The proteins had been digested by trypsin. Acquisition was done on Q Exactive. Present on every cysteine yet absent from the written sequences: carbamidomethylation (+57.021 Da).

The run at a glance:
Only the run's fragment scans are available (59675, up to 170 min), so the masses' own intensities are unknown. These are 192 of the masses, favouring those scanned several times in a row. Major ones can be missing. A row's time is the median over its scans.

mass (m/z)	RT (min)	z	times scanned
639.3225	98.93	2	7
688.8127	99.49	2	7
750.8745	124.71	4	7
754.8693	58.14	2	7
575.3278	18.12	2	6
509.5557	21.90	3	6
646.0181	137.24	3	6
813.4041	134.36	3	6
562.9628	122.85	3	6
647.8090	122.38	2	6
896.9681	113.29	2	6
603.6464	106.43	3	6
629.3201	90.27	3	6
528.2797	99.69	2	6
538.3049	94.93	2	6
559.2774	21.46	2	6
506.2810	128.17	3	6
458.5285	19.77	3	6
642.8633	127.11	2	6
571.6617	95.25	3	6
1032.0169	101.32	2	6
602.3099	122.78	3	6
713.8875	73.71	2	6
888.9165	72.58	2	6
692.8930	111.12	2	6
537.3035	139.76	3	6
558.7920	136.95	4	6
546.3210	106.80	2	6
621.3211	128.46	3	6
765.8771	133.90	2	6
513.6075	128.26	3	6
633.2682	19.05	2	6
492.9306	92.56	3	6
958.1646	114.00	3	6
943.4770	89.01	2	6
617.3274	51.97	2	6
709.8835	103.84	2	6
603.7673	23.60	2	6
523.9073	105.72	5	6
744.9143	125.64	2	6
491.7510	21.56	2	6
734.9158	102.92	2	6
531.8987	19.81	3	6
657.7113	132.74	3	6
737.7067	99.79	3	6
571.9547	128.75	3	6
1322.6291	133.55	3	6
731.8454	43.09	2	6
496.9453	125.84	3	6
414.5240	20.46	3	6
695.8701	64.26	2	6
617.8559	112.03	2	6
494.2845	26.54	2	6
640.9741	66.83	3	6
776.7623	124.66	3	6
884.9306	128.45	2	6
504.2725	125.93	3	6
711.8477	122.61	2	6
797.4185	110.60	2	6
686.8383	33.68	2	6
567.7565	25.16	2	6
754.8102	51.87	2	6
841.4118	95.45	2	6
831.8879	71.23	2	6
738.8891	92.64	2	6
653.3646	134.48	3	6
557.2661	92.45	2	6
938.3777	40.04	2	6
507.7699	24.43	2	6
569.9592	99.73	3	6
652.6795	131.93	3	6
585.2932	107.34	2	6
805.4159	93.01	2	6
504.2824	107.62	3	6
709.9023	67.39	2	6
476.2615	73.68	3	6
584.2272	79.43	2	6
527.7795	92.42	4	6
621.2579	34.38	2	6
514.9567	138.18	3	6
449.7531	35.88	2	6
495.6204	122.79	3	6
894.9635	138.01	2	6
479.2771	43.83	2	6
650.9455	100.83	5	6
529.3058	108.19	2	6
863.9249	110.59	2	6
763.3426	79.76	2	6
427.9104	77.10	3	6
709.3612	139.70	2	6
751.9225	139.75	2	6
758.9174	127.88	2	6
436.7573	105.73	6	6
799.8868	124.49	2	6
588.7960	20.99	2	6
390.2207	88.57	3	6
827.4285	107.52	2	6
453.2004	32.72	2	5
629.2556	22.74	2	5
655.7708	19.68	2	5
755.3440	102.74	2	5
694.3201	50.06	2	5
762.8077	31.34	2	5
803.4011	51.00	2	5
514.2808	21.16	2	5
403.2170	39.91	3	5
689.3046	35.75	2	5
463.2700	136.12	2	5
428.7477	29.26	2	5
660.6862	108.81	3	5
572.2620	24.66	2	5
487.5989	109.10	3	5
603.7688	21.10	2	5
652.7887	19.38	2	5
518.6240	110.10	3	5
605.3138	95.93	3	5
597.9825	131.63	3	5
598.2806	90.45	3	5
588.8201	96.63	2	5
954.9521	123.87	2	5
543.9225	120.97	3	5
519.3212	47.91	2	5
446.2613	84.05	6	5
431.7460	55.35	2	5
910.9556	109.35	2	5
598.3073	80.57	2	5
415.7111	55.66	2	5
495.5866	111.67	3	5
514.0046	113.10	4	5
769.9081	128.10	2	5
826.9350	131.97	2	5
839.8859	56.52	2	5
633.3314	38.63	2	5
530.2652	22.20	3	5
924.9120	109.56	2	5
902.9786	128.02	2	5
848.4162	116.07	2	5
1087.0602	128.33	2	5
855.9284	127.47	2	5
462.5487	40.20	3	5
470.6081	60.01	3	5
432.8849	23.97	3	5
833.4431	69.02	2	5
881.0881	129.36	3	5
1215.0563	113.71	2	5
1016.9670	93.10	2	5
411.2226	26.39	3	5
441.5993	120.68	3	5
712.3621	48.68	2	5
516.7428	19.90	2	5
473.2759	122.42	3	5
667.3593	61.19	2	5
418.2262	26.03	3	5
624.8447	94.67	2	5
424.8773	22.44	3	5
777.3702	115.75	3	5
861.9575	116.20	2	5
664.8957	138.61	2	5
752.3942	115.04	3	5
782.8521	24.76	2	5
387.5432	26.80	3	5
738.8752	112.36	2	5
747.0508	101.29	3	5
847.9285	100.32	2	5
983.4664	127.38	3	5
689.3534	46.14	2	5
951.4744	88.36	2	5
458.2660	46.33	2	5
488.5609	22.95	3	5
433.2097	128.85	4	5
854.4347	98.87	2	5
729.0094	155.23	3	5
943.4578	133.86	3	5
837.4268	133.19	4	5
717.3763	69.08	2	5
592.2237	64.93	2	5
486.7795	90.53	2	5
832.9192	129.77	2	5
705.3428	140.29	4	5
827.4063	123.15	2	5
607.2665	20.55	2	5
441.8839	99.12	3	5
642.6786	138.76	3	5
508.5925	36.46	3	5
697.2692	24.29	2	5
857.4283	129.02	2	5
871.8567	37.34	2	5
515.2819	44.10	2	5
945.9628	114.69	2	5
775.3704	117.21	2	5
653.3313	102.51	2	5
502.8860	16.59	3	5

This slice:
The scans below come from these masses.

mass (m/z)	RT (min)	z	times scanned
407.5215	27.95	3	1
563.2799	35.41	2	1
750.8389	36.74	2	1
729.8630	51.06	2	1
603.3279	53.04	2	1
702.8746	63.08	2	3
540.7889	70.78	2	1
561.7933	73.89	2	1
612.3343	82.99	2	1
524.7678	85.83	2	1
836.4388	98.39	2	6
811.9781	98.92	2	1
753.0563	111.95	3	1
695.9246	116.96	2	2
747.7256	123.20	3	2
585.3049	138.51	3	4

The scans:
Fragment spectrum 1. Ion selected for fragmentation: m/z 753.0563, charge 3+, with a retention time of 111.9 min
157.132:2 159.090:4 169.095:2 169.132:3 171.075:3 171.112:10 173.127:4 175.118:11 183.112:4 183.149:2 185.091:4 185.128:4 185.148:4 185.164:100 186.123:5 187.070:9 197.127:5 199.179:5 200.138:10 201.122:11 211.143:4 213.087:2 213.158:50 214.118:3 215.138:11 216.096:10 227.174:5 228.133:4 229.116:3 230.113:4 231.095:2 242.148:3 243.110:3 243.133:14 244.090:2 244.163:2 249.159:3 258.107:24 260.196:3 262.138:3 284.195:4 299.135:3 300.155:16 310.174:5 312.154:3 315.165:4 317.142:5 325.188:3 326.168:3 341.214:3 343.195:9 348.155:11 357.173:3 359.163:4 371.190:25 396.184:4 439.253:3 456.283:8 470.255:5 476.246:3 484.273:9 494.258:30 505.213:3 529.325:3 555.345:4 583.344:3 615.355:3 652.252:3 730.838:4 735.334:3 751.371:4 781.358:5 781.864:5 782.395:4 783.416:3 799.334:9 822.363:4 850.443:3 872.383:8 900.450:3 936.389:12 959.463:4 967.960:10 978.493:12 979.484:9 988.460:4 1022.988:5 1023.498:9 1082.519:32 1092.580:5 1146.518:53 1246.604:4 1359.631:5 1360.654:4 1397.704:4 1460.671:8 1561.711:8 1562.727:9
Candidates:
1. IVAGELLTTNVPIHFM(ox)NEDK: 99%
Peak identities:
  262.138 y2
  505.213 y4
  652.252 y5
  799.334 y6
  936.389 y7
  1146.518 y9
  1359.631 y11
  1460.671 y12
  730.838 y12(2+)
  1561.711 y13
  781.358 y13(2+)
  1022.988 y18(2+)
  213.158 b2
  284.195 b3
  341.214 b4
  470.255 b5
  583.344 b6
  872.383 y7-64
  1082.519 y9-64
  978.493 y17-18(2+)
  185.164 a2
  555.345 a6
  228.133 int(VAG)
  258.107 int(AGE)
  299.135 int(TTN-18)
  300.155 int(GEL)
  315.165 int(TNV)
  317.142 int(TTN)
  357.173 int(VAGE)
  371.190 int(AGEL)
  781.864 y13(2+) isotope
  1023.498 y18(2+) isotope
  1562.727 y13 isotope

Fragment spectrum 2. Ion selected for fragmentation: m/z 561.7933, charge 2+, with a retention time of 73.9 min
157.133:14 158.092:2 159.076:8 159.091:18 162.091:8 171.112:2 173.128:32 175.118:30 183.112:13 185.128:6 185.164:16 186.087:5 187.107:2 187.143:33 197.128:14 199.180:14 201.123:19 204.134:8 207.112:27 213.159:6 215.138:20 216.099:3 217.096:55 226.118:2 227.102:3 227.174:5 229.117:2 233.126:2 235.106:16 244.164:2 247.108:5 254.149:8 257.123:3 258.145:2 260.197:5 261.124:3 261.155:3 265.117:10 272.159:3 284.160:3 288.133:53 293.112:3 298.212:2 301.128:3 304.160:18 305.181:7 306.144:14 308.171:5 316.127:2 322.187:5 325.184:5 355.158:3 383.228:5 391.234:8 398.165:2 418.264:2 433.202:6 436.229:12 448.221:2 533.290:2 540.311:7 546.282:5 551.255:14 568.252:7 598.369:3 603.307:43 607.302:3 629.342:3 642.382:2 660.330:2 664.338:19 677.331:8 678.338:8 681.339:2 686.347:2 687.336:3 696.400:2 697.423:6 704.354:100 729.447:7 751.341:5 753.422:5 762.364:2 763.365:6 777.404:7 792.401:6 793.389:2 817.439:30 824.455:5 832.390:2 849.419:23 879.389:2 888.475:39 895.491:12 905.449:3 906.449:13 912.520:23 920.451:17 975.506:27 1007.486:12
Candidates:
1. LSAGQLDNFR as its M+2 isotope: 99%
Peak identities:
  175.118 y1
  322.187 y2
  436.229 y3
  551.255 y4
  664.338 y5
  792.401 y6
  849.419 y7
  920.451 y8
  1007.486 y9
  201.123 b2
  272.159 b3
  158.092 y1-17
  832.390 y7-17
  183.112 b2-18
  254.149 b3-18
  173.128 a2
  244.164 a3
  216.099 int(SAG)
  257.123 int(AGQ)

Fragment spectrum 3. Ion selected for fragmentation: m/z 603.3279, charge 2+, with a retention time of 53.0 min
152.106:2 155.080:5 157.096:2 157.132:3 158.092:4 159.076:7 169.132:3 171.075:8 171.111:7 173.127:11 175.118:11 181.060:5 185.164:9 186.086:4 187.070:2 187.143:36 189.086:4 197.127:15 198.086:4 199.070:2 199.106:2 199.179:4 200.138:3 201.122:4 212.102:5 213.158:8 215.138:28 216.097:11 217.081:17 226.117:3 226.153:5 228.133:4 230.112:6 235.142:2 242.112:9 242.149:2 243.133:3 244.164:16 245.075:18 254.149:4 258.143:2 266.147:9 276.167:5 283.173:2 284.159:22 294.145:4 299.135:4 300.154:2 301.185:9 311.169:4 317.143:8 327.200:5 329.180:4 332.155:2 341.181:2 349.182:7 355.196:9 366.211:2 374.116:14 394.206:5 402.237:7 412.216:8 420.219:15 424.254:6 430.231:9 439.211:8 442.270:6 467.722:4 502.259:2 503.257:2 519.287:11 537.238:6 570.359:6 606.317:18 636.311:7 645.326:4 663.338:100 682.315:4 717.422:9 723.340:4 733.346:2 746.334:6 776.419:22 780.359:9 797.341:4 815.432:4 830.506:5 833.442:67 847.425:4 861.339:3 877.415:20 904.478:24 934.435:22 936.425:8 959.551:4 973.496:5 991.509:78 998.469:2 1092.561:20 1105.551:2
Candidates:
1. ITSAGLGSVASSR: 99%
Peak identities:
  175.118 y1
  349.182 y3
  420.219 y4
  519.287 y5
  606.317 y6
  663.338 y7
  776.419 y8
  833.442 y9
  904.478 y10
  991.509 y11
  1092.561 y12
  215.138 b2
  430.231 b5
  158.092 y1-17
  332.155 y3-17
  502.259 y5-17
  645.326 y7-18
  815.432 y9-18
  973.496 y11-18
  197.127 b2-18
  284.159 b3-18
  355.196 b4-18
  412.216 b5-18
  187.143 a2
  159.076 int(SA)
  171.075 int(TS-18)
  171.111 int(GL)
  189.086 int(TS)
  198.086 int(SAG-18)
  216.097 int(SAG)
  228.133 int(GLG)
  242.149 int(AGL)
  258.143 int(LGS)
  317.143 int(TSAG)
  329.180 int(SAGL)

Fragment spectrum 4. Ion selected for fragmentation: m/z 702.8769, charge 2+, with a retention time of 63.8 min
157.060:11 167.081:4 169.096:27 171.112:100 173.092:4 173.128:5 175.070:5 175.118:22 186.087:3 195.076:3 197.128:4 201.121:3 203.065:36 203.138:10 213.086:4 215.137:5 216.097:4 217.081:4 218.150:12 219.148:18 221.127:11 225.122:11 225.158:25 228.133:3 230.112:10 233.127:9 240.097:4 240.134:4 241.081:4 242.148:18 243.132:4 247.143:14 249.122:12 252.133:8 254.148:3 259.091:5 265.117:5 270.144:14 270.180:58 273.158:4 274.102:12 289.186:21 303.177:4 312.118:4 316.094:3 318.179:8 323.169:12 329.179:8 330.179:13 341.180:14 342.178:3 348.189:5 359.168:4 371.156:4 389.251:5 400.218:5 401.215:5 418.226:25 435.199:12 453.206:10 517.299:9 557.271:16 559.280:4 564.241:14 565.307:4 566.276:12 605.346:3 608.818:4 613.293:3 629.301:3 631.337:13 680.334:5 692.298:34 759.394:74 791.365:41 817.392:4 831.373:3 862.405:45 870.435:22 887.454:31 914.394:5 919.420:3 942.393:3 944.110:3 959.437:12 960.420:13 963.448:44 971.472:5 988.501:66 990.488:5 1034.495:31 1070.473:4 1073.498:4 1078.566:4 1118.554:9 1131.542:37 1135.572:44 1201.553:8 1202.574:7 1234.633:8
Candidates:
1. VAVFTQGANVEAAK: 99%
Peak identities:
  218.150 y2
  289.186 y3
  418.226 y4
  517.299 y5
  631.337 y6
  759.394 y8
  887.454 y9
  988.501 y10
  1135.572 y11
  1234.633 y12
  171.112 b2
  270.180 b3
  201.121 y2-17
  400.218 y4-18
  971.472 y10-17
  1118.554 y11-17
  559.280 y11-18(2+)
  608.818 y12-18(2+)
  870.435 b9-18
  318.179 int(AVF)
  330.179 int(VFT-18)
  342.178 int(GANV)
  348.189 int(VFT)

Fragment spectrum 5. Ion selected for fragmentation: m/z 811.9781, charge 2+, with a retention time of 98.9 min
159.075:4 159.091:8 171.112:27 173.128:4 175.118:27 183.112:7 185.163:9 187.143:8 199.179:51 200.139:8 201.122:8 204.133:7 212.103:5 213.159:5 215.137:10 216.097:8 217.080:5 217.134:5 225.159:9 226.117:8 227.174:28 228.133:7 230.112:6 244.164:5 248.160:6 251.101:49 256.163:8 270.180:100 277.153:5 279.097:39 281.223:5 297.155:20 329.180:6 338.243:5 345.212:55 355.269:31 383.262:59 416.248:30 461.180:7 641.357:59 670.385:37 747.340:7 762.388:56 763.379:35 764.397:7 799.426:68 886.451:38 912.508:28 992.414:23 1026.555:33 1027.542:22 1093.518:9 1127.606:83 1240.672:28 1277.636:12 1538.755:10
Candidates:
1. IGVLITNLGTPQAPTK: 99%
Peak identities:
  248.160 y2
  345.212 y3
  416.248 y4
  641.357 y6
  799.426 y8
  912.508 y9
  1026.555 y10
  1127.606 y11
  1240.672 y12
  171.112 b2
  270.180 b3
  383.262 b4
  355.269 a4
  159.075 int(GT)
  185.163 int(VL-28)
  187.143 int(IT-28)
  199.179 int(LI-28)
  200.139 int(NL-28)
  213.159 int(VL)
  215.137 int(IT)
  216.097 int(TN)
  226.117 int(PQ)
  227.174 int(LI)
  228.133 int(NL)
  297.155 int(PQA)
  329.180 int(ITN)

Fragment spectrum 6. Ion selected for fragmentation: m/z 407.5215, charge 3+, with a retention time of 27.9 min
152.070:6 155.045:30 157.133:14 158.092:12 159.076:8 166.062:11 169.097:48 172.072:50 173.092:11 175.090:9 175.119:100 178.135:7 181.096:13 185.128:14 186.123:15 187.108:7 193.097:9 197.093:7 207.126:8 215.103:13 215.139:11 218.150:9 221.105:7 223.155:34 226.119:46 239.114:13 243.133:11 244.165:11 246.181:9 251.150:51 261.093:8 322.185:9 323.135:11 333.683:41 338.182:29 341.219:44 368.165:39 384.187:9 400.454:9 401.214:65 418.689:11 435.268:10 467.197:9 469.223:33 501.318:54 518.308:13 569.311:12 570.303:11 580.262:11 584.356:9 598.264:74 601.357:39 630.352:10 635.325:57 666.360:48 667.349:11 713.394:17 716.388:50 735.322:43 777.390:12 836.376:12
Candidates:
1. GNVNTHEMYR: 99%
Peak identities:
  175.119 y1
  338.182 y2
  469.223 y3
  598.264 y4
  735.322 y5
  368.165 y5(2+)
  836.376 y6
  418.689 y6(2+)
  172.072 b2
  158.092 y1-17
  580.262 y4-18
  467.197 y7-17(2+)
  155.045 b2-17

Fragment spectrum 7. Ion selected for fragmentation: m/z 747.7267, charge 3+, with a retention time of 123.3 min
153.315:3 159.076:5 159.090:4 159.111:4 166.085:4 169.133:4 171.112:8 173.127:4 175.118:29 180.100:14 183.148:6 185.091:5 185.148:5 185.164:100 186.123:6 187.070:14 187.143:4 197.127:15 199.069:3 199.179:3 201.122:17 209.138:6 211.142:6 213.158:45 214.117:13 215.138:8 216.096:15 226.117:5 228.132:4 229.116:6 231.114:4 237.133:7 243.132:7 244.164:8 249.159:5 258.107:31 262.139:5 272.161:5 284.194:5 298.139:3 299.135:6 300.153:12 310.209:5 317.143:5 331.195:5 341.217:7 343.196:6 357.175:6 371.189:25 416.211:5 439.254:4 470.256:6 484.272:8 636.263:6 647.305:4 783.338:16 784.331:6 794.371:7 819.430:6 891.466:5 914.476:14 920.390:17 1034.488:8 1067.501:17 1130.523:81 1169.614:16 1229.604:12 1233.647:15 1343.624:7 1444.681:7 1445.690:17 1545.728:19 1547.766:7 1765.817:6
Compared with scan 1, this peptide measures about 15.99 Da lighter. Shared peaks include that scan's b2, b3, b4, b5 and y2. Moved by the same mass: that scan's y5 to 636.263, y6 to 783.338, y7 to 920.390, y9 to 1130.523, y11 to 1343.624.
Candidates:
1. IVAGELLTTNVPIHFMNEDK: 99%
Peak identities:
  262.139 y2
  636.263 y5
  783.338 y6
  920.390 y7
  1130.523 y9
  1229.604 y10
  1343.624 y11
  1444.681 y12
  1545.728 y13
  213.158 b2
  284.194 b3
  341.217 b4
  470.256 b5
  185.164 a2
  159.076 int(GE-28)
  169.133 int(VP-28)
  171.112 int(VA)
  183.148 int(PI-28)
  186.123 int(NV-28)
  187.070 int(GE)
  187.143 int(LT-28)
  197.127 int(VP)
  211.142 int(PI)
  214.117 int(NV)
  215.138 int(LT)
  216.096 int(TN)
  228.132 int(VAG)
  243.132 int(EL)
  258.107 int(AGE)
  299.135 int(TTN-18)
  300.153 int(GEL)
  310.209 int(VPI)
  317.143 int(TTN)
  357.175 int(VAGE)
  371.189 int(AGEL)
  416.211 int(TTNV)

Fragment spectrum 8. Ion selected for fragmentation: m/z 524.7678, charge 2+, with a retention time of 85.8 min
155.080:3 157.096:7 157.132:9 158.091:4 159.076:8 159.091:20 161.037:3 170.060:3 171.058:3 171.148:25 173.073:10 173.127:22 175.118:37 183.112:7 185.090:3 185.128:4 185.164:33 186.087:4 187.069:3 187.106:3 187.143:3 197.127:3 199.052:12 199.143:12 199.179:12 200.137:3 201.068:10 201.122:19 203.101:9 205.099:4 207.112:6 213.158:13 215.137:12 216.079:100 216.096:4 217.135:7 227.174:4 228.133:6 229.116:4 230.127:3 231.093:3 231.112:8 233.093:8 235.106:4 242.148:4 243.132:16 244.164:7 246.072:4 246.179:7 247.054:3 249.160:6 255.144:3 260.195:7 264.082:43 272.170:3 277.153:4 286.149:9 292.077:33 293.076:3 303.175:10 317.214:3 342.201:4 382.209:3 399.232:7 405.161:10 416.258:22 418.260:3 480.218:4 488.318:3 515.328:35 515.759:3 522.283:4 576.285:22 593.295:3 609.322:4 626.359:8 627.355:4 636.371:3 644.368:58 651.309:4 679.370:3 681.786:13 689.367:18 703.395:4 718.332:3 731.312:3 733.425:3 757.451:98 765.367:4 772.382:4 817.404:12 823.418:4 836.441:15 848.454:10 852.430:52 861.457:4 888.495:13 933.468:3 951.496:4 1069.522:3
Candidates:
1. MCLELGLGR: 60%
Peak identities:
  175.118 y1
  515.328 y5
  644.368 y6
  757.451 y7
  292.077 b2
  405.161 b3
  158.091 y1-17
  626.359 y6-18
  264.082 a2
  515.759 prec-18(2+)
  228.133 int(GLG)

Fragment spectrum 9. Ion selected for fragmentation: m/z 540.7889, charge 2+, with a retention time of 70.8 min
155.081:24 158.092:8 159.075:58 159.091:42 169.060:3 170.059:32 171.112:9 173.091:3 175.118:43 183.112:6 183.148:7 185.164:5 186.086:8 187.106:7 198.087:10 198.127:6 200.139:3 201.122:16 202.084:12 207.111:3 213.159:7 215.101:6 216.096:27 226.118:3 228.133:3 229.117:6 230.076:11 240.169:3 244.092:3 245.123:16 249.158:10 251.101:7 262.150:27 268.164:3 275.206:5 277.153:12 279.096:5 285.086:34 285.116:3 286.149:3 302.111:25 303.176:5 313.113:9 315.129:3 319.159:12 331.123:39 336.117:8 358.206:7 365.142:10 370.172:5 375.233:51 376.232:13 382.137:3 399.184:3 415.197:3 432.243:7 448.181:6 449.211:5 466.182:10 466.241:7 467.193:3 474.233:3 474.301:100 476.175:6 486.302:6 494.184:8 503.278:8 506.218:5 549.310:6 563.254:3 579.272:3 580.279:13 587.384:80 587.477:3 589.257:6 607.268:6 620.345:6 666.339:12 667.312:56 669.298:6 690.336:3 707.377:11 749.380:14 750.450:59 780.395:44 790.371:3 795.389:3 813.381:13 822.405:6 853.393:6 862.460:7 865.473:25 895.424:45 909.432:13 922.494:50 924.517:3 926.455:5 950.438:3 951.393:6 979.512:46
Candidates:
1. TGGDYLVISR: 99%
Peak identities:
  175.118 y1
  262.150 y2
  375.233 y3
  474.301 y4
  587.384 y5
  750.450 y6
  865.473 y7
  922.494 y8
  979.512 y9
  159.075 b2
  216.096 b3
  331.123 b4
  494.184 b5
  607.268 b6
  158.092 y1-17
  245.123 y2-17
  358.206 y3-17
  198.087 b3-18
  313.113 b4-18
  476.175 b5-18
  589.257 b6-18
  579.272 a6
  183.112 int(IS-18)
  185.164 int(LV-28)
  201.122 int(IS)
  213.159 int(LV)
  230.076 int(GGD)
  249.158 int(YL-28)
  251.101 int(DY-28)
  277.153 int(YL)
  279.096 int(DY)
  336.117 int(GDY)

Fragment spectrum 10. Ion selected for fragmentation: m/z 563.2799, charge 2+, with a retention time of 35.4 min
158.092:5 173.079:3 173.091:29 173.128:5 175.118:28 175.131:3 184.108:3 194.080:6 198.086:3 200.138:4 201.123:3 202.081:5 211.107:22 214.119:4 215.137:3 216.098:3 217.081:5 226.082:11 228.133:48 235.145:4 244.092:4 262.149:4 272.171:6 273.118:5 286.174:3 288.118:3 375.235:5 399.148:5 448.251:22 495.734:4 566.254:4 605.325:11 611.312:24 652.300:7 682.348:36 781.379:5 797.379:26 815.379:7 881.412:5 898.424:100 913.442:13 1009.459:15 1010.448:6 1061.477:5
Candidates:
1. VQTDAYSVSR: 99%
Peak identities:
  175.118 y1
  262.149 y2
  448.251 y4
  611.312 y5
  682.348 y6
  797.379 y7
  898.424 y8
  228.133 b2
  158.092 y1-17
  1009.459 y9-17
  211.107 b2-17
  200.138 a2
  217.081 int(TD)
  288.118 int(TDA)

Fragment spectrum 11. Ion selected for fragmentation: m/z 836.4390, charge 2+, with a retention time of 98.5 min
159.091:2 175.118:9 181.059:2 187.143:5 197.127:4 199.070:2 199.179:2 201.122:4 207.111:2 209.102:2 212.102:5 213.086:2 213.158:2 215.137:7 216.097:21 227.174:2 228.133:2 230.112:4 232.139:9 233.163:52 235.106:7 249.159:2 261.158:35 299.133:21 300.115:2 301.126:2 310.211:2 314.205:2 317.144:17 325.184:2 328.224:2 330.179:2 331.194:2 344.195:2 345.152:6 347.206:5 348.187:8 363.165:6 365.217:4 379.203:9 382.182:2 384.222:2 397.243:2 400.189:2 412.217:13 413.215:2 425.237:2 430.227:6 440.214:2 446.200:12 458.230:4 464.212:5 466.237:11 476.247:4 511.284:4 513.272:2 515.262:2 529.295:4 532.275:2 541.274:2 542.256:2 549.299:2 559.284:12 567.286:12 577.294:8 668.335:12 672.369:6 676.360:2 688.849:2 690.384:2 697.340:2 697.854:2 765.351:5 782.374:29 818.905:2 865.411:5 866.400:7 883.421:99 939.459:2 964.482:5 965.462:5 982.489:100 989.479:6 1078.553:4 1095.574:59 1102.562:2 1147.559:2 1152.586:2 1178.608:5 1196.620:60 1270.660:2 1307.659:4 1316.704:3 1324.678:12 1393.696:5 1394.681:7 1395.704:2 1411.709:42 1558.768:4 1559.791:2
Candidates:
1. IFSQTLVTNTTSFGR: 99%
Peak identities:
  175.118 y1
  232.139 y2
  379.203 y3
  466.237 y4
  567.286 y5
  668.335 y6
  782.374 y7
  883.421 y8
  982.489 y9
  1095.574 y10
  1196.620 y11
  1324.678 y12
  1411.709 y13
  1558.768 y14
  261.158 b2
  348.187 b3
  476.247 b4
  577.294 b5
  690.384 b6
  765.351 y7-17
  865.411 y8-18
  866.400 y8-17
  964.482 y9-18
  965.462 y9-17
  1078.553 y10-17
  1178.608 y11-18
  1307.659 y12-17
  1393.696 y13-18
  1394.681 y13-17
  330.179 b3-18
  559.284 b5-18
  672.369 b6-18
  233.163 a2
  549.299 a5
  187.143 int(TL-28)
  197.127 int(TL-18)
  201.122 int(VT)
  207.111 int(FS-28)
  212.102 int(QT-18)
  213.158 int(LV)
  215.137 int(TL)
  216.097 int(SQ)
  230.112 int(QT)
  235.106 int(FS)
  299.133 int(SQT-18)
  314.205 int(TLV)
  317.144 int(SQT)
  345.152 int(FSQ-18)
  363.165 int(FSQ)
  430.227 int(SQTL)
  464.212 int(FSQT)

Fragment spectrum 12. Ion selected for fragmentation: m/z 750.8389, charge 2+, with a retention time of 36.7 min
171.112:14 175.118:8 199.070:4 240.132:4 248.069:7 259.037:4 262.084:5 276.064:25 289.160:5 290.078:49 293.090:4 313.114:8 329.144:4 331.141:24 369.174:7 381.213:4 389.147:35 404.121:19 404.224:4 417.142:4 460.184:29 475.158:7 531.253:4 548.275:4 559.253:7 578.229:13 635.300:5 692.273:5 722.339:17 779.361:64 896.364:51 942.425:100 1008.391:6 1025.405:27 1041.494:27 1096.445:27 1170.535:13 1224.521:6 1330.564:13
Candidates:
1. AVCEVYGSSTGNTR: 99%
Peak identities:
  175.118 y1
  548.275 y5
  722.339 y7
  779.361 y8
  942.425 y9
  1041.494 y10
  1170.535 y11
  1330.564 y12
  171.112 b2
  331.141 b3
  460.184 b4
  559.253 b5
  531.253 y5-17
  262.084 int(CE-28)
  290.078 int(CE)
  389.147 int(VCE)
Apparently also in the isolation window: DCQAEFGNCENR (2+, m/z 750.28): b2 276.064, y2 289.160, b3 404.121, b4 475.158, y4 578.229, y5 692.273, y7 896.364, y8 1025.405, y9 1096.445

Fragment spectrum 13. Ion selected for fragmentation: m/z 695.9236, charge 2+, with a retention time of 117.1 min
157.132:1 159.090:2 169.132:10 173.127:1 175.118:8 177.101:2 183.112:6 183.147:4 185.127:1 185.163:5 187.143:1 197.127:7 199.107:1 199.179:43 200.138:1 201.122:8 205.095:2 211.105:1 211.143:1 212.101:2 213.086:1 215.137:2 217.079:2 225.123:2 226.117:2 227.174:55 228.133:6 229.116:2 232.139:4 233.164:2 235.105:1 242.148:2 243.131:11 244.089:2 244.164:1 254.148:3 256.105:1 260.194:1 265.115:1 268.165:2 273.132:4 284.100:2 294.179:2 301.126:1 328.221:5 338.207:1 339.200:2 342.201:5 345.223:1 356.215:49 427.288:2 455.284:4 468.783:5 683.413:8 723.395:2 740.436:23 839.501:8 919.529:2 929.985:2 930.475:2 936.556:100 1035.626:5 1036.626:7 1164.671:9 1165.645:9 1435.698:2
Candidates:
1. ILEVPVGPQLLGR: 99%
Peak identities:
  175.118 y1
  232.139 y2
  345.223 y3
  683.413 y6
  740.436 y7
  839.501 y8
  936.556 y9
  468.783 y9(2+)
  1035.626 y10
  1164.671 y11
  227.174 b2
  356.215 b3
  455.284 b4
  919.529 y9-17
  338.207 b3-18
  199.179 a2
  328.221 a3
  427.288 a4
  169.132 int(VP-28)
  197.127 int(VP)
  201.122 int(EV-28)
  211.105 int(EV-18)
  215.137 int(LE-28)
  225.123 int(LE-18)
  226.117 int(PQ)
  229.116 int(EV)
  242.148 int(QL)
  243.131 int(LE)
  254.148 int(PVG)
  339.200 int(PQL)
  342.201 int(LEV)
  1036.626 y10 isotope

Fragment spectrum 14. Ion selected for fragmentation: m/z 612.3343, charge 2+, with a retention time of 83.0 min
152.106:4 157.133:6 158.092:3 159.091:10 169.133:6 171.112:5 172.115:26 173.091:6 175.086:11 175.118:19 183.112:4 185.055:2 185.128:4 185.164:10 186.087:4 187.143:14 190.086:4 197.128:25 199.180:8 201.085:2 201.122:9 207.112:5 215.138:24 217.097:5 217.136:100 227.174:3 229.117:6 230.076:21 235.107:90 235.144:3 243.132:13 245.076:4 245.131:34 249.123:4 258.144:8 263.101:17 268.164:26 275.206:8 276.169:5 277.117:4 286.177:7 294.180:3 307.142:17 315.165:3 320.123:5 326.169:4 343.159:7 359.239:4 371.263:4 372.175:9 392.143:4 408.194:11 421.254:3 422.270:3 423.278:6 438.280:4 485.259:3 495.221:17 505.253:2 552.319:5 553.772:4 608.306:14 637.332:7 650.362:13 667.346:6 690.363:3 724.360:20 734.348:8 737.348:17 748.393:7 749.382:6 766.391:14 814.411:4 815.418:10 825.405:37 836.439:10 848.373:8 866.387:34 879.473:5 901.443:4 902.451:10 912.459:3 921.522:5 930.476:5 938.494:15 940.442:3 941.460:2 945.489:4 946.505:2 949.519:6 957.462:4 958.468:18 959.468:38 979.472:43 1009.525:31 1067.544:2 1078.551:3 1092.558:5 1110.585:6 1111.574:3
Candidates:
1. LTALTSSEFVR: 99%
Peak identities:
  175.118 y1
  421.254 y3
  637.332 y5
  724.360 y6
  825.405 y7
  938.494 y8
  1009.525 y9
  1110.585 y10
  215.138 b2
  286.177 b3
  158.092 y1-17
  1092.558 y10-18
  197.128 b2-18
  268.164 b3-18
  187.143 a2

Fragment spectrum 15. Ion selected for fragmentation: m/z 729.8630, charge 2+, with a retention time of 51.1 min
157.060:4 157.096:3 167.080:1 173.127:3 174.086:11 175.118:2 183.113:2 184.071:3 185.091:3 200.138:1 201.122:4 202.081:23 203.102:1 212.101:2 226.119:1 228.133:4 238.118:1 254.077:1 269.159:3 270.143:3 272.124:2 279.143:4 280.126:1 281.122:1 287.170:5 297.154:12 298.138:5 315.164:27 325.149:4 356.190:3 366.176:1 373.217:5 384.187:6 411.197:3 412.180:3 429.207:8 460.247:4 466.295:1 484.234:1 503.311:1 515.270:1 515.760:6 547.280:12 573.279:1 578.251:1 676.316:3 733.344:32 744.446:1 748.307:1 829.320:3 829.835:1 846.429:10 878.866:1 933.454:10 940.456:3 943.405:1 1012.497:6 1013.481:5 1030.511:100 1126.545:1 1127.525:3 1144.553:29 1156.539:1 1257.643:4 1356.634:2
Candidates:
1. NSLNPSLGESSPTR: 99%
Peak identities:
  175.118 y1
  373.217 y3
  460.247 y4
  547.280 y5
  676.316 y6
  733.344 y7
  846.429 y8
  933.454 y9
  1030.511 y10
  515.760 y10(2+)
  1144.553 y11
  1257.643 y12
  202.081 b2
  315.164 b3
  429.207 b4
  356.190 y3-17
  1012.497 y10-18
  1013.481 y10-17
  1126.545 y11-18
  1127.525 y11-17
  184.071 b2-18
  297.154 b3-18
  298.138 b3-17
  411.197 b4-18
  412.180 b4-17
  174.086 a2
  287.170 a3
  157.096 int(PS-28)
  167.080 int(PS-18)
  173.127 int(SL-28)
  183.113 int(SL-18)
  185.091 int(PS)
  200.138 int(LN-28)
  201.122 int(SL)
  212.101 int(NP)
  228.133 int(LN)
  272.124 int(SSP)
  484.234 int(PSLGE)

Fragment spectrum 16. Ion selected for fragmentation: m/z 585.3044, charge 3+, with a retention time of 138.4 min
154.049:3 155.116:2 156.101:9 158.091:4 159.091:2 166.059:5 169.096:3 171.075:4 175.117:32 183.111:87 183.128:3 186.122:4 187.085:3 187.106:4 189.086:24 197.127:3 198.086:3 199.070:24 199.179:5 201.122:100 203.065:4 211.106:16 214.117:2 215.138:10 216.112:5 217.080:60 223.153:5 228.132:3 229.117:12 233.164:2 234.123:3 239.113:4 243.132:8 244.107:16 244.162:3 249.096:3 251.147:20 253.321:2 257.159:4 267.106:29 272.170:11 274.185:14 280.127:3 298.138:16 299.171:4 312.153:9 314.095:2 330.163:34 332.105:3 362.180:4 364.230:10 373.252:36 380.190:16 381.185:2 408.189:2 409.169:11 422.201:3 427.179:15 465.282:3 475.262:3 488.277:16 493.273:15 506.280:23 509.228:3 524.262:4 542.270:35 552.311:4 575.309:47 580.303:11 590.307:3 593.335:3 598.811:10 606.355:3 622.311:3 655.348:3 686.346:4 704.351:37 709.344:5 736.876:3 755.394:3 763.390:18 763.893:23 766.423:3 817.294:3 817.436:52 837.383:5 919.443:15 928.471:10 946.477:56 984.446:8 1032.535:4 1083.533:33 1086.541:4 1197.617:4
Candidates:
1. EVSELLHELESDVVR: 99%
Peak identities:
  175.117 y1
  274.185 y2
  373.252 y3
  488.277 y4
  575.309 y5
  704.351 y6
  817.436 y7
  946.477 y8
  1083.533 y9
  542.270 y9(2+)
  598.811 y10(2+)
  655.348 y11(2+)
  763.390 y13(2+)
  229.117 b2
  158.091 y1-17
  257.159 y2-17
  686.346 y6-18
  928.471 y8-18
  211.106 b2-18
  298.138 b3-18
  427.179 b4-18
  919.443 b8-18
  1032.535 b9-18
  201.122 a2
  169.096 int(VS-18)
  187.106 int(VS)
  189.086 int(SE-28)
  199.070 int(SE-18)
  203.065 int(SD)
  215.138 int(EL-28)
  217.080 int(SE)
  223.153 int(LH-28)
  239.113 int(HE-28)
  243.132 int(EL)
  249.096 int(HE-18)
  251.147 int(LH)
  267.106 int(HE)
  312.153 int(SEL-18)
  314.095 int(ESD-18)
  330.163 int(SEL)
  332.105 int(ESD)
  362.180 int(LHE-18)
  364.230 int(LLH)
  380.190 int(LHE)
  493.273 int(ELLH)
  509.228 int(HELE)
  763.893 y13(2+) isotope

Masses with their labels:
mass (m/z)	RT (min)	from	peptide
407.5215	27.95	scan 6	GNVNTHEMYR
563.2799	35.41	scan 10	VQTDAYSVSR
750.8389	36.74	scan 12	AVCEVYGSSTGNTR
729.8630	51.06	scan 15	NSLNPSLGESSPTR
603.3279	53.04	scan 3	ITSAGLGSVASSR
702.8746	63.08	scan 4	VAVFTQGANVEAAK
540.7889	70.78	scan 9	TGGDYLVISR
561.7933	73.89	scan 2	LSAGQLDNFR as its M+2 isotope
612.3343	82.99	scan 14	LTALTSSEFVR
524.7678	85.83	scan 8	MCLELGLGR (uncertain)
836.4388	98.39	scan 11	IFSQTLVTNTTSFGR
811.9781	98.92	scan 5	IGVLITNLGTPQAPTK
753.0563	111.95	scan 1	IVAGELLTTNVPIHFM(ox)NEDK
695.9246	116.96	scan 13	ILEVPVGPQLLGR
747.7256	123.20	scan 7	IVAGELLTTNVPIHFMNEDK
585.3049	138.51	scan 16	EVSELLHELESDVVR